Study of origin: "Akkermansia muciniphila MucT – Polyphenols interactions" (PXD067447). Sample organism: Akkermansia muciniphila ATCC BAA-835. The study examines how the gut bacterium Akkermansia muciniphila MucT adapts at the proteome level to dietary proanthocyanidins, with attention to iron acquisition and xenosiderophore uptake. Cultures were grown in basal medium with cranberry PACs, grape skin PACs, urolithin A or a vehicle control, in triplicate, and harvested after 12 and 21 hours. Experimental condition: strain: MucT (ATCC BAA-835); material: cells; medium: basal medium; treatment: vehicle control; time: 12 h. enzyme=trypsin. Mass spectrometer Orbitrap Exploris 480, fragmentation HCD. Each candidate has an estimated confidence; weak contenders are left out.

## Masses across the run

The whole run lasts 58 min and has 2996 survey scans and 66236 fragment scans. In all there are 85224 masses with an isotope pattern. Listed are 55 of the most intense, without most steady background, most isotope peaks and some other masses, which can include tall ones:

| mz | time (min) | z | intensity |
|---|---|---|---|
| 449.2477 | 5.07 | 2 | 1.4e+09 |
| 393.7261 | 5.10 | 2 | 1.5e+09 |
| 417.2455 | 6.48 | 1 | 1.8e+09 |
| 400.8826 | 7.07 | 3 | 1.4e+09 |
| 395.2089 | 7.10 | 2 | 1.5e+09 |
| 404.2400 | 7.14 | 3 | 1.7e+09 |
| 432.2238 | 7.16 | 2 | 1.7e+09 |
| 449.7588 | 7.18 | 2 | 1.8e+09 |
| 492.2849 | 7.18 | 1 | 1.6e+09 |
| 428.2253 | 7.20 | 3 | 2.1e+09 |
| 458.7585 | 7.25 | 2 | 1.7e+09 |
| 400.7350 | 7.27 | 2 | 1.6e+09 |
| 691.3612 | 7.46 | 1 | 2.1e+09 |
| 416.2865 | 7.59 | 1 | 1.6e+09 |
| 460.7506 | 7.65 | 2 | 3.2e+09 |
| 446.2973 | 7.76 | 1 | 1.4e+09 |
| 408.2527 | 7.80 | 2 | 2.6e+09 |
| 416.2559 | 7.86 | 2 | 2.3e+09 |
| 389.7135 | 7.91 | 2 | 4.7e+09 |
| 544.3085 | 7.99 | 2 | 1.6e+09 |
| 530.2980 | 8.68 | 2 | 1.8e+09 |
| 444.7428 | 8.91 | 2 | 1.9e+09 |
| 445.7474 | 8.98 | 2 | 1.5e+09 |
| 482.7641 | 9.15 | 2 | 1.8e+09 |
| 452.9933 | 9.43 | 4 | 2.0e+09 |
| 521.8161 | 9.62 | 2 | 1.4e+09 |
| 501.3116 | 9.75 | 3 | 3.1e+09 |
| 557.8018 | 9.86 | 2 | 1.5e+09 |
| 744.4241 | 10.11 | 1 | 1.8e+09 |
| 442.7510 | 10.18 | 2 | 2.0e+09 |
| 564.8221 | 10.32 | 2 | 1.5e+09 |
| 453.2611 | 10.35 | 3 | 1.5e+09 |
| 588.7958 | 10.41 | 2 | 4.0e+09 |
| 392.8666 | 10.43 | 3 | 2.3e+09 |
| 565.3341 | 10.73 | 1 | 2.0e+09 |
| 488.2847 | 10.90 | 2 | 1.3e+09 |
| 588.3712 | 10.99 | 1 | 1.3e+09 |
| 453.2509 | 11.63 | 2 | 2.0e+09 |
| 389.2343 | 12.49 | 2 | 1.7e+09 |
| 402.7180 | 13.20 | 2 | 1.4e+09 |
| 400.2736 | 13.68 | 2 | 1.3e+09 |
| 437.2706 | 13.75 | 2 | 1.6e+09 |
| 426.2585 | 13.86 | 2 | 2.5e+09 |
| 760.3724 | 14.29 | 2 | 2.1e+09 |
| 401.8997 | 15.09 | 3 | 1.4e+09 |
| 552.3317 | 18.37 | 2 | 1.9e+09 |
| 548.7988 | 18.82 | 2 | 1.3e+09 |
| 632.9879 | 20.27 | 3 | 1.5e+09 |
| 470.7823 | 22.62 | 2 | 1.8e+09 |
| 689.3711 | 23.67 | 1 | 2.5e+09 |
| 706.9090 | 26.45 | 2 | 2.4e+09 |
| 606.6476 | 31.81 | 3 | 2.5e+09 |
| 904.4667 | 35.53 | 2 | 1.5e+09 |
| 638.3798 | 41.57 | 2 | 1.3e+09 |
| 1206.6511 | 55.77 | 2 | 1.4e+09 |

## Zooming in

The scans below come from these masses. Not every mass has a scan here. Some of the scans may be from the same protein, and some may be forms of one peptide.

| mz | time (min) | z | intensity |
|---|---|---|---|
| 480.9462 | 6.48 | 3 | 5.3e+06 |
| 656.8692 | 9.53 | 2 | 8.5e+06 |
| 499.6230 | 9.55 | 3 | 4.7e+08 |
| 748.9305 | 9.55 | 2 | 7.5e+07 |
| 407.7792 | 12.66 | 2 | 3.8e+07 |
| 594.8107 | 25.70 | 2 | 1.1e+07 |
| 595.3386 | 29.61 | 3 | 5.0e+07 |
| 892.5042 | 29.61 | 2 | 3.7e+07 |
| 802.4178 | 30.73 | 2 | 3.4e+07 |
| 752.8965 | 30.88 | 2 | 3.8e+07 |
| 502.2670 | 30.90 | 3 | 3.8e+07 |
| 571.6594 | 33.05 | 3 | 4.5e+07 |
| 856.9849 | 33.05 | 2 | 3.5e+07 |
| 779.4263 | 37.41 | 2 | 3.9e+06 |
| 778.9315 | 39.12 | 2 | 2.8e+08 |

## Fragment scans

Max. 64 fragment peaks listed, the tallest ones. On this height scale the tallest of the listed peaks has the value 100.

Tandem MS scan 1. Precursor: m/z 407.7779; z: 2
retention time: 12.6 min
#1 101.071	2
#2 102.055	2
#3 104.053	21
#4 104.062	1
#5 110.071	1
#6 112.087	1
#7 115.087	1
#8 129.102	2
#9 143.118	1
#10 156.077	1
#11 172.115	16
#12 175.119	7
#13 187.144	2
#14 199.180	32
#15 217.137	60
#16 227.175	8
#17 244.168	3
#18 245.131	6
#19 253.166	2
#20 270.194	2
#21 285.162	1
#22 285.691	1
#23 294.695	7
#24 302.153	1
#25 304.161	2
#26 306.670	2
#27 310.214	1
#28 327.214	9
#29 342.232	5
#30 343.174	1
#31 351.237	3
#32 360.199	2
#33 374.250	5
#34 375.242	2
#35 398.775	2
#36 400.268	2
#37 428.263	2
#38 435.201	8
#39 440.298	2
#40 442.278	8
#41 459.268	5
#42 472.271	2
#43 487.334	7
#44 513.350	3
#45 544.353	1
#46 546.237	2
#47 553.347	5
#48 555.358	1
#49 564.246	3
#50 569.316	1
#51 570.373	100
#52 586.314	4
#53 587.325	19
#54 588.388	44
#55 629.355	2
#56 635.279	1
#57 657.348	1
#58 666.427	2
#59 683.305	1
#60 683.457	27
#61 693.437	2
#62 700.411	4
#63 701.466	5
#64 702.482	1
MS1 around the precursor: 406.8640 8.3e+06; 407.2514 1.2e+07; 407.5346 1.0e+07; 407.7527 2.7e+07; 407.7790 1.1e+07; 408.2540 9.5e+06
What it could be:
1. LITLAKR (confident, 98%)
Source protein: Large ribosomal subunit protein bL17 (rplQ, B2UL54)
Fragment ions:
112.09 immonium R-NH3
175.12 y1
199.18 a2
227.18 b2
244.17 y4^2
285.69 y5-H2O^2
294.70 y5^2
310.21 b3-H2O
342.23 y6-H2O^2
351.24 y6^2
374.25 y3
398.78 parent-H2O^2
487.33 y4
570.37 y5-H2O
588.39 y5
683.46 y6-H2O
701.47 y6
Probably co-isolated: IRMANAEMER, 3+, precursor 407.53. Ions: b2 270.19, y2 304.16, y3 435.20, b4 472.27, y4 564.25, b5 586.31, y5 635.28, b6 657.35

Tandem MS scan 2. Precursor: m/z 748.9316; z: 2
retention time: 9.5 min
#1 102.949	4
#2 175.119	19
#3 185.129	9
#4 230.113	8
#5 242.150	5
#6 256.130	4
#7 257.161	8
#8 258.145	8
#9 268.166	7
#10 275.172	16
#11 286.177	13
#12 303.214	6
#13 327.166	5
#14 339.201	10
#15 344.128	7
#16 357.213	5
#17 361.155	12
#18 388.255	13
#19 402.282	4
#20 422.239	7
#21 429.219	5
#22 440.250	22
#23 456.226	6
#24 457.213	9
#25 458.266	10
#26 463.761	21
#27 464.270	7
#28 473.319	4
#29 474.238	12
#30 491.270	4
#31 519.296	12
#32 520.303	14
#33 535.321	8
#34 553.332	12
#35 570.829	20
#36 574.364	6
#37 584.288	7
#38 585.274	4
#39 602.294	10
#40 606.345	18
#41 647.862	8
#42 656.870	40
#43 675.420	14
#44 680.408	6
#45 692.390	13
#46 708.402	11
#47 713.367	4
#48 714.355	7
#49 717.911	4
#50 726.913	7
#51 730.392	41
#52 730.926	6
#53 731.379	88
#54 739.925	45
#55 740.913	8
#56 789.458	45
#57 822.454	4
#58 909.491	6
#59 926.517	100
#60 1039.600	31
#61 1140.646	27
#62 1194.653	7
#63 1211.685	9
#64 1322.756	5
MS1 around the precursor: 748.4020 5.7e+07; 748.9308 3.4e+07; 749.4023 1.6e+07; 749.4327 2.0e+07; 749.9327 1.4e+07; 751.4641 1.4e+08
What it could be:
1. LATATIHNTTAVKR (confident, 99%)
Source protein: Large ribosomal subunit protein bL17 (rplQ, B2UL54)
Fragment ions:
175.12 y1
185.13 b2
268.17 b3-H2O
286.18 b3
303.21 y2
339.20 b4-H2O
357.21 b4
402.28 y3
440.25 b5-H2O
458.27 b5
463.76 y8^2
473.32 y4
520.30 y9^2
553.33 b6-H2O
570.83 y10^2
574.36 y5
606.35 y11^2
647.86 y12-H2O^2
656.87 y12^2
675.42 y6
680.41 a7
692.39 y13^2
708.40 b7
739.93 parent-H2O^2
789.46 y7
822.45 b8
909.49 y8-NH3
926.52 y8
1039.60 y9
1140.65 y10
1194.65 b12
1211.69 y11
1322.76 b13

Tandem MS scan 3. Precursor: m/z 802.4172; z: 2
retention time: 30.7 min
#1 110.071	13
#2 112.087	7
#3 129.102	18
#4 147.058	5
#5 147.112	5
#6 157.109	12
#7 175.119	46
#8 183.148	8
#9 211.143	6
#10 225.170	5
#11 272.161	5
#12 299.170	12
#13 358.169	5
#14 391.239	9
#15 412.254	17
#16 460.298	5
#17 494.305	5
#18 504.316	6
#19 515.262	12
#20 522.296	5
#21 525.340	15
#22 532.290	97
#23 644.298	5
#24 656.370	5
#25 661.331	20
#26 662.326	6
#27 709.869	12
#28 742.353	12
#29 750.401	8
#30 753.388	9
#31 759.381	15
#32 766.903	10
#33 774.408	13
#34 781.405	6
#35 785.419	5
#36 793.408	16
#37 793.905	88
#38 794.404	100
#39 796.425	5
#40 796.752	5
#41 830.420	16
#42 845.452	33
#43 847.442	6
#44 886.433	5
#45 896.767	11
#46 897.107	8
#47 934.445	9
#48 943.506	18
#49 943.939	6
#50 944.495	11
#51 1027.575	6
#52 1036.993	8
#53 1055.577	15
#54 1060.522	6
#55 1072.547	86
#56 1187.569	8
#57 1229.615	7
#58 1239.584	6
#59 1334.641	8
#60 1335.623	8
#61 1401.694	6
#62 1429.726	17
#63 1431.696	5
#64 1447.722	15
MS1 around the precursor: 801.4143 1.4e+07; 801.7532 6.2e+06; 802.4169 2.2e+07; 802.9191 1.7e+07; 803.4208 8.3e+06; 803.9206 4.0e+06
What it could be:
1. RLFDEIAPLC(pam)AER (likely, 75%)
2. another sequence or form (unlikely, 25%)
Source protein: Large ribosomal subunit protein bL17 (rplQ, B2UL54), if the peptide is right
Fragment ions:
112.09 immonium R-NH3
157.11 y1-H2O
175.12 y1
183.15 internal PL-CO
211.14 internal PL
358.17 y3-NH3
515.26 b4-NH3
532.29 b4
644.30 b5-NH3
661.33 b5
662.33 y5
742.35 y6-NH3
759.38 y6
774.41 b6
793.41 parent-H2O^2
793.91 parent-NH3^2
794.40 parent-NH3^2 isotope
830.42 y7
845.45 b7
943.51 y8
1055.58 b9
1072.55 y9
1187.57 y10
1334.64 y11
1429.73 b12
1447.72 y12

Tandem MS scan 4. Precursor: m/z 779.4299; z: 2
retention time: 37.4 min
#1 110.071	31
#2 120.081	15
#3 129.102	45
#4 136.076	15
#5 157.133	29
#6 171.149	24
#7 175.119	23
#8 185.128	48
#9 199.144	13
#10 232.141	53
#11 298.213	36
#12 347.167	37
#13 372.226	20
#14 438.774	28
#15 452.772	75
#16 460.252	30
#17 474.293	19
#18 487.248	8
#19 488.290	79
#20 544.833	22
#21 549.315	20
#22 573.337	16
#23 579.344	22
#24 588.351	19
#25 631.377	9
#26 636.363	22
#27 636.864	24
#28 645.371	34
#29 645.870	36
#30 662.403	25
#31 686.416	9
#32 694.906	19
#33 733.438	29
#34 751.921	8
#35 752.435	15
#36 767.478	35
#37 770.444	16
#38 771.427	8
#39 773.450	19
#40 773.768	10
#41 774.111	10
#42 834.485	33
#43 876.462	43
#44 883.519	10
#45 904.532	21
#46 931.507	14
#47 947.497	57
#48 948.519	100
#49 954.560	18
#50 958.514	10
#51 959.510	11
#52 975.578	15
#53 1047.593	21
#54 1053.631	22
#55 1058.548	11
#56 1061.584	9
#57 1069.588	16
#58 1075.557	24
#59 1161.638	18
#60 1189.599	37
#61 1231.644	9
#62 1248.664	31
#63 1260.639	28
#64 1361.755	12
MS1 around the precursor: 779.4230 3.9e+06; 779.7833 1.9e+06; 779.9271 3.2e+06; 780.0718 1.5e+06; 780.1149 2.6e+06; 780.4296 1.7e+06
What it could be:
1. ALLANQACSLILN(deam)GR (confident, 99%)
Source protein: Large ribosomal subunit protein bL17 (rplQ, B2UL54)
Fragment ions:
157.13 a2
175.12 y1
185.13 b2
232.14 y2
298.21 b3
347.17 y3
460.25 y4
573.34 y5
686.42 y6
773.45 y7
876.46 y8
947.50 y9
1075.56 y10
1189.60 y11
1260.64 y12

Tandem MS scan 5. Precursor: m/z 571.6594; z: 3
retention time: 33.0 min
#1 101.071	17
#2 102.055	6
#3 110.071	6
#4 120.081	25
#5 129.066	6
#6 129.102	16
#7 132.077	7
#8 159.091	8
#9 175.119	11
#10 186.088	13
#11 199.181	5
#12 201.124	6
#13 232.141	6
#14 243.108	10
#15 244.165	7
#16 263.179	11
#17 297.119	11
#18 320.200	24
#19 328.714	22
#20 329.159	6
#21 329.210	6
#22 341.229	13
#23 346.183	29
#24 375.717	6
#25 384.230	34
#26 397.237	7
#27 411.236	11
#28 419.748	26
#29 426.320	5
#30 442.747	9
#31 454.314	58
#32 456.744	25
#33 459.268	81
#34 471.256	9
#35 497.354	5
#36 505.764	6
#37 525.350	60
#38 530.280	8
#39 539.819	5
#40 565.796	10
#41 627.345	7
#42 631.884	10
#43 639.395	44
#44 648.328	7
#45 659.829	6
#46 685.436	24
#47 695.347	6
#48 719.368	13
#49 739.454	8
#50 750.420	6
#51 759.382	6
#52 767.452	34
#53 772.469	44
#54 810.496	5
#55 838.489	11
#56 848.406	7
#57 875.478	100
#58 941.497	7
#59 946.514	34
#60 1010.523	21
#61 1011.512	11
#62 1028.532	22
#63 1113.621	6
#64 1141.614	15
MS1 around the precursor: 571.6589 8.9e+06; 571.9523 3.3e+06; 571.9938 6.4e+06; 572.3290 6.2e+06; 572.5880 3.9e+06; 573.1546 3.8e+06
What it could be:
1. RALLANQACSLILNGR (confident, 99%)
Source protein: Large ribosomal subunit protein bL17 (rplQ, B2UL54)
Fragment ions:
101.07 immonium Q
175.12 y1
186.09 internal AN
201.12 internal SL
232.14 y2
243.11 internal NQ
263.18 b5^2
320.20 b6^2
329.16 y3-NH3
341.23 b3
346.18 y3
375.72 b7-NH3^2
384.23 b7^2
411.24 b8-NH3^2
419.75 b8^2
426.32 a4
454.31 b4
459.27 y4
471.26 b9^2
497.35 a5
505.76 b10-H2O^2
525.35 b5
639.40 b6
685.44 y6
739.45 a7
750.42 b7-NH3
767.45 b7
772.47 y7
810.50 a8
838.49 b8
875.48 y8
941.50 b9
946.51 y9
1010.52 b10-H2O
1011.51 b10-NH3
1028.53 b10
1113.62 a11
1141.61 b11

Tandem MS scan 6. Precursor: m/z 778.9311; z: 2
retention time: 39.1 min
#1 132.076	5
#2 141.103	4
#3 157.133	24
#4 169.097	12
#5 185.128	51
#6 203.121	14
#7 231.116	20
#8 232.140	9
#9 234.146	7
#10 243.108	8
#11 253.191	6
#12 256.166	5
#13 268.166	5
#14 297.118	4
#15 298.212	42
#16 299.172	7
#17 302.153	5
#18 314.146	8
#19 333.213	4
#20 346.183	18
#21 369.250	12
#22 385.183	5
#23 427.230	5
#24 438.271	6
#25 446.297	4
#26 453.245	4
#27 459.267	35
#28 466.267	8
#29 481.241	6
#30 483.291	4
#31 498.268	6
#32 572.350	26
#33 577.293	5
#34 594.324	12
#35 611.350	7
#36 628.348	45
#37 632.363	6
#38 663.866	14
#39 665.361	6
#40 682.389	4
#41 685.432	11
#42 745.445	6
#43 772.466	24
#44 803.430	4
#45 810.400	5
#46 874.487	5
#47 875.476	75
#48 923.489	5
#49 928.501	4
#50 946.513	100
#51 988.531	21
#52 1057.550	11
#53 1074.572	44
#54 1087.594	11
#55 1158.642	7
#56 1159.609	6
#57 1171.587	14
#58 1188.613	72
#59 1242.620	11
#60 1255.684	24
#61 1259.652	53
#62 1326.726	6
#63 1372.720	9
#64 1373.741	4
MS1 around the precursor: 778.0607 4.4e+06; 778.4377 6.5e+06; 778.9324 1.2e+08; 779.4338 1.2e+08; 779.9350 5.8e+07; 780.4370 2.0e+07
Against scan 4, this peptide measures about 1.00 Da lighter. Recurring here: scan 4's b2, b3 and y2. Shifted by that mass: scan 4's y5 to 572.35, y6 to 685.43, y7 to 772.47, y8 to 875.48, y9 to 946.51.
What it could be:
1. ALLANQACSLILNGR (confident, 99%)
Source protein: Large ribosomal subunit protein bL17 (rplQ, B2UL54)
Fragment ions:
157.13 a2
185.13 b2
232.14 y2
243.11 internal NQ
298.21 b3
299.17 internal LAN
314.15 internal ANQ
346.18 y3
369.25 b4
385.18 internal ANQA
427.23 internal LANQ
459.27 y4
466.27 b5-NH3
483.29 b5
572.35 y5
594.32 b6-NH3
611.35 b6
665.36 b7-NH3
682.39 b7
685.43 y6
772.47 y7
875.48 y8
928.50 y9-H2O
946.51 y9
1057.55 y10-NH3
1074.57 y10
1171.59 y11-NH3
1188.61 y11
1242.62 y12-NH3
1259.65 y12
Probably co-isolated: VMAPAVNELADIVSK, 2+, precursor 778.92. Ions: b2 231.12, y2 234.15, b3 302.15, y3 333.21, y4 446.30, y6 632.36, y7 745.45, y8 874.49, y9 988.53, y10 1087.59, y11 1158.64, y12 1255.68, y13 1326.73

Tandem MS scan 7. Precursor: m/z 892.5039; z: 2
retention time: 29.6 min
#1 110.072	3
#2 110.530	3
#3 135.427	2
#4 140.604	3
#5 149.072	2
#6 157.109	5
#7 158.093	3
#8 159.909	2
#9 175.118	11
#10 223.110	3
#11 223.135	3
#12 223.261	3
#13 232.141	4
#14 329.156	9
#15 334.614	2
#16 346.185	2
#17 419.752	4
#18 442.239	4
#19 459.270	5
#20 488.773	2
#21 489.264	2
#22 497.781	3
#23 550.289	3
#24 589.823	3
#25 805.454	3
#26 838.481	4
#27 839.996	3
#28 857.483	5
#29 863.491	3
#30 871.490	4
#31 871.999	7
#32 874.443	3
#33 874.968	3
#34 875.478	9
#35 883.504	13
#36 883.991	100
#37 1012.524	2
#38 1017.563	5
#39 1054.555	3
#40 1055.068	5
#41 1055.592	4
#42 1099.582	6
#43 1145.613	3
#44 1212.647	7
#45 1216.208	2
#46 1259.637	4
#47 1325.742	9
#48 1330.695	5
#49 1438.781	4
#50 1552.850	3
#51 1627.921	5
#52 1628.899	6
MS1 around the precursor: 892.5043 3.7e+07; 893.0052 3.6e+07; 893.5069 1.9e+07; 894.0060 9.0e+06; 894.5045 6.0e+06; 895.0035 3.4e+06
Against scan 5, this peptide measures about 71.04 Da heavier. Recurring here: scan 5's b8, b8^2, y1, y2, y3 and y4. Moved by the same mass: that scan's b9 to 1012.52, b10 to 1099.58, b11 to 1212.65, y9 to 1017.56.
What it could be:
1. RALLANQAC(pam)SLILNGR (probable, 85%)
2. another sequence or form (unlikely, 15%)
Source protein: Large ribosomal subunit protein bL17 (rplQ, B2UL54)
Fragment ions:
157.11 y1-H2O
158.09 y1-NH3
175.12 y1
232.14 y2
329.16 y3-NH3
346.19 y3
419.75 b8^2
442.24 y4-NH3
459.27 y4
550.29 b10^2
805.45 b15^2
838.48 b8
883.50 parent-H2O^2
883.99 parent-NH3^2
1012.52 b9
1017.56 y9
1099.58 b10
1145.61 y10
1212.65 b11
1259.64 y11
1325.74 b12
1330.70 y12
1552.85 b14
1627.92 y15

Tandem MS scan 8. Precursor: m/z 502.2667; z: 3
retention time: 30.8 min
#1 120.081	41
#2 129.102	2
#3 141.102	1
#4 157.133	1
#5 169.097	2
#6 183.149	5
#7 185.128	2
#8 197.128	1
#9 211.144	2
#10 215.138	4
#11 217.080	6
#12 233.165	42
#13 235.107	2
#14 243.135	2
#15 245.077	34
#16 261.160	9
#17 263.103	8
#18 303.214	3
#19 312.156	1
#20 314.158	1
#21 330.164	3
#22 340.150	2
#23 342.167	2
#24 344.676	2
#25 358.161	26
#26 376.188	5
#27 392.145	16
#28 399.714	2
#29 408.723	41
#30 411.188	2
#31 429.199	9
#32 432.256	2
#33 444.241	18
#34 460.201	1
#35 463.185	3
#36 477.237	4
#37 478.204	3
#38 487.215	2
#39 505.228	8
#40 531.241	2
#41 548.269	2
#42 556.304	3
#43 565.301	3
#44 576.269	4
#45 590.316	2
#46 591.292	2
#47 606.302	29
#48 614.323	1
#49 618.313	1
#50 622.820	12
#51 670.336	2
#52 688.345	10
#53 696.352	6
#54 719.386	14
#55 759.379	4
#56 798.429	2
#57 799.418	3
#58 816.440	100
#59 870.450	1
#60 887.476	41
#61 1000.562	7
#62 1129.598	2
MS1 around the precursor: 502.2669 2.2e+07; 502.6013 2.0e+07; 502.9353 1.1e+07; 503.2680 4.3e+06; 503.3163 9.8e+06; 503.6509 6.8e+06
What it could be:
1. LFDEIAPLCAERK (confident, 99%)
Source protein: Large ribosomal subunit protein bL17 (rplQ, B2UL54)
Fragment ions:
120.08 immonium F
129.10 y1-H2O
141.10 internal AP-CO
157.13 internal IA-CO
169.10 internal AP
183.15 internal PL-CO
185.13 internal IA
211.14 internal PL
215.14 internal EI-CO
217.08 internal DE-CO
233.17 a2
235.11 internal FD-CO
243.14 internal EI
245.08 internal DE
261.16 b2
263.10 internal FD
303.21 y2
340.15 internal DEI-H2O
358.16 internal DEI
376.19 b3
392.15 internal FDE
399.71 y7-H2O^2
408.72 y7^2
429.20 internal DEIA
432.26 y3
444.24 y8^2
460.20 internal CAER
477.24 a4
487.22 b4-H2O
505.23 b4
556.30 y10-H2O^2
565.30 y10^2
590.32 a5
606.30 y5
618.31 b5
622.82 y11^2
670.34 internal PLCAER
696.35 y12^2
719.39 y6
798.43 y7-H2O
799.42 y7-NH3
816.44 y7
870.45 y8-NH3
887.48 y8
1000.56 y9
1129.60 y10

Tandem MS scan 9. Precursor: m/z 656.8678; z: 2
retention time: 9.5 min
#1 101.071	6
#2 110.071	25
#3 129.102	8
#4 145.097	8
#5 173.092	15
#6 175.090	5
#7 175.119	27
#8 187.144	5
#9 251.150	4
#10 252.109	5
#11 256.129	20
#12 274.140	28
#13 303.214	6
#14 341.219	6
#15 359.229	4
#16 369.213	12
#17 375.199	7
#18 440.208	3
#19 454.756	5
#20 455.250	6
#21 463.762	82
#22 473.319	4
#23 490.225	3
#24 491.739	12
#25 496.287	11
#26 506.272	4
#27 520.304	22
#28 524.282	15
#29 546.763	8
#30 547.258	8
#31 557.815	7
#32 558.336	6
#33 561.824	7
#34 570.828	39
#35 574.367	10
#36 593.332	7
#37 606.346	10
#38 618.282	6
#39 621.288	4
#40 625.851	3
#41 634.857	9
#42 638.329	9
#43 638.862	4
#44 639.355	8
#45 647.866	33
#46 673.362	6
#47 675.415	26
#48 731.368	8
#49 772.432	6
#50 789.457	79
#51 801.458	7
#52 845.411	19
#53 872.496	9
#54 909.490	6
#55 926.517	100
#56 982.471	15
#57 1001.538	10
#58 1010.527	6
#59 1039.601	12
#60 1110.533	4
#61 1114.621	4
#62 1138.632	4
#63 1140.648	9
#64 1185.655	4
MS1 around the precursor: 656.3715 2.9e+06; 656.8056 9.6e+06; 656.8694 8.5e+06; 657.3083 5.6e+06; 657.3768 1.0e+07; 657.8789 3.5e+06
Relative to scan 2, this peptide measures about 184.13 Da lighter. The two peak together, so the shorter may have broken off the longer in the ion source. Recurring here: scan 2's y7, y8, y8^2, y9, y9^2, y10, y10^2 and y11^2. Shifted by that mass: that scan's b5 to 274.14 (b3 here), b7 to 524.28 (b5 here), b8 to 638.33 (b6 here), b12 to 1010.53 (b10 here).
What it could be:
1. TATIHNTTAVKR (confident, 99%)
Source protein: Large ribosomal subunit protein bL17 (rplQ, B2UL54)
Fragment ions:
110.07 immonium H
145.10 a2
173.09 b2
175.12 y1
251.15 internal IH
252.11 internal HN
256.13 b3-H2O
274.14 b3
303.21 y2
369.21 b4-H2O
454.76 y8-H2O^2
455.25 y8-NH3^2
463.76 y8^2
473.32 y4
496.29 a5
506.27 b5-H2O
520.30 y9^2
524.28 b5
561.82 y10-H2O^2
570.83 y10^2
574.37 y5
606.35 y11^2
638.33 b6
647.87 parent-H2O^2
675.42 y6
772.43 y7-NH3
789.46 y7
909.49 y8-NH3
926.52 y8
1010.53 b10
1039.60 y9
1140.65 y10

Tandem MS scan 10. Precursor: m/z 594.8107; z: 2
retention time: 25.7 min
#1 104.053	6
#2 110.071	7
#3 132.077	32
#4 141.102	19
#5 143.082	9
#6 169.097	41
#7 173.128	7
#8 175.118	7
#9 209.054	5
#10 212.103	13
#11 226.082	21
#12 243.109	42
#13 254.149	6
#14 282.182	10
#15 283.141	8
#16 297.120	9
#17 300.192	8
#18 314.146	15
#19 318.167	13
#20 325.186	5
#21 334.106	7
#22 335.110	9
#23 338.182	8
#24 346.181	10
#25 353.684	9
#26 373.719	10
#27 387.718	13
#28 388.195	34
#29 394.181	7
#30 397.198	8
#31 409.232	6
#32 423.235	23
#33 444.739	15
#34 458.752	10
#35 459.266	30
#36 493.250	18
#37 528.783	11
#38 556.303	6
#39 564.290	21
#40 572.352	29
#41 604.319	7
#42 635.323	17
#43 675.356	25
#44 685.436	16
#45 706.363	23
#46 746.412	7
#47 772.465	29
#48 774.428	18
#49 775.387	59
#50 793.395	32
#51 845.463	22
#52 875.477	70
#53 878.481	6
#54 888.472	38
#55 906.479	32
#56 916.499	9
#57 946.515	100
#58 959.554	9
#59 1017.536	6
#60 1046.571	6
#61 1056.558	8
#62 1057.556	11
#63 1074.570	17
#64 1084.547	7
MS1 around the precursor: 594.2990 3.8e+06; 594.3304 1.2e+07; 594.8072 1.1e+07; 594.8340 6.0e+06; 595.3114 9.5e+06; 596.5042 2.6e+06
Against scan 6, the neutral mass is about 368.24 Da lighter. Recurring here: that scan's y3, y4, y5, y6, y7, y8, y9 and y10. Shifted by that mass: scan 6's b6 to 243.11 (b2 here), b7 to 314.15 (b3 here).
What it could be:
1. NQACSLILNGR (confident, 99%)
Source protein: Large ribosomal subunit protein bL17 (rplQ, B2UL54)
Fragment ions:
175.12 y1
226.08 b2-NH3
243.11 b2
297.12 b3-NH3
314.15 b3
346.18 y3
459.27 y4
528.78 y10-H2O^2
572.35 y5
685.44 y6
772.47 y7
875.48 y8
946.52 y9
1056.56 y10-H2O
1057.56 y10-NH3
1074.57 y10

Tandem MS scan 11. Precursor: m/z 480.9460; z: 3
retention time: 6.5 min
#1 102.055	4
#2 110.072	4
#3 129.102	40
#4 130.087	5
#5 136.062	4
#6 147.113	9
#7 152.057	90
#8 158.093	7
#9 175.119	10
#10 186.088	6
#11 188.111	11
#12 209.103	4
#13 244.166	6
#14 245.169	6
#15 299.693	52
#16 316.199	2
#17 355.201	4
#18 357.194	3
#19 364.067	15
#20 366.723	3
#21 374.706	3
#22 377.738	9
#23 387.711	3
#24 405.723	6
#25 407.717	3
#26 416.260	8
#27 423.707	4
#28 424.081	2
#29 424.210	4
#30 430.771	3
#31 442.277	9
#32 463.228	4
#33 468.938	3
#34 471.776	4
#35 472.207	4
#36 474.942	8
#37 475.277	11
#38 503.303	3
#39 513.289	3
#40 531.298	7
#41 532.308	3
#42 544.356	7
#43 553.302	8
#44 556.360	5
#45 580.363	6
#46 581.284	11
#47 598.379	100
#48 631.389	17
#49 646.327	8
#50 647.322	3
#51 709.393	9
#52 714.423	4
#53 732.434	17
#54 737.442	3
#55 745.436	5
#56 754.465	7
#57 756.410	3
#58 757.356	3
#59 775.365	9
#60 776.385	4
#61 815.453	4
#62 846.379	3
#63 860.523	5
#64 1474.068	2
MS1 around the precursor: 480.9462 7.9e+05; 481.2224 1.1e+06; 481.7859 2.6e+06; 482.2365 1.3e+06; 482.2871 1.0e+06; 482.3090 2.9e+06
What it could be:
1. MRHGVKTSKLQR (confident, 99%)
Source protein: Large ribosomal subunit protein bL17 (rplQ, B2UL54)
Fragment ions:
110.07 immonium H
136.06 b2-NH3^2
158.09 y1-NH3
175.12 y1
316.20 y5^2
355.20 b6^2
366.72 y6^2
405.72 b7^2
416.26 y3
430.77 y7^2
474.94 parent-H2O^3
475.28 parent-NH3^3
513.29 b9^2
544.36 y4
631.39 y5
709.39 b6
714.42 y6-H2O
732.43 y6
860.52 y7

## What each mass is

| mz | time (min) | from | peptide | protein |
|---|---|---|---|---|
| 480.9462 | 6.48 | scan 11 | MRHGVKTSKLQR | rplQ |
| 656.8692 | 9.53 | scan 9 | TATIHNTTAVKR | rplQ |
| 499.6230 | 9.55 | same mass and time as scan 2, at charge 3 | LATATIHNTTAVKR | rplQ |
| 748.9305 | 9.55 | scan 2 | LATATIHNTTAVKR | rplQ |
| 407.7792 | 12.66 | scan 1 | LITLAKR | rplQ |
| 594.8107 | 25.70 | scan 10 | NQACSLILNGR | rplQ |
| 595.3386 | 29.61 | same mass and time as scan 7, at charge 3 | RALLANQAC(pam)SLILNGR | rplQ |
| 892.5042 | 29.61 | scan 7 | RALLANQAC(pam)SLILNGR | rplQ |
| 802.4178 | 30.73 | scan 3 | RLFDEIAPLC(pam)AER (uncertain) | rplQ, if the peptide is right |
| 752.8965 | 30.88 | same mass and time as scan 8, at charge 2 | LFDEIAPLCAERK | rplQ |
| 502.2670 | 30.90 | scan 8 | LFDEIAPLCAERK | rplQ |
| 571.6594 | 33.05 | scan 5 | RALLANQACSLILNGR | rplQ |
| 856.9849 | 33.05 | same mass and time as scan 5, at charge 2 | RALLANQACSLILNGR | rplQ |
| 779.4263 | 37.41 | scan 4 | ALLANQACSLILN(deam)GR | rplQ |
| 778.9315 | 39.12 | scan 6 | ALLANQACSLILNGR | rplQ |

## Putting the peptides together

- Scans 1, 2, 4, 5, 6, 7, 8, 9, 10 and 11: 8 peptides of Large ribosomal subunit protein bL17 (rplQ, B2UL54). These scans cover residues 1-12, 18-33, 51-57 and 65-91 of its 136 residues. Scan 3 may belong here too.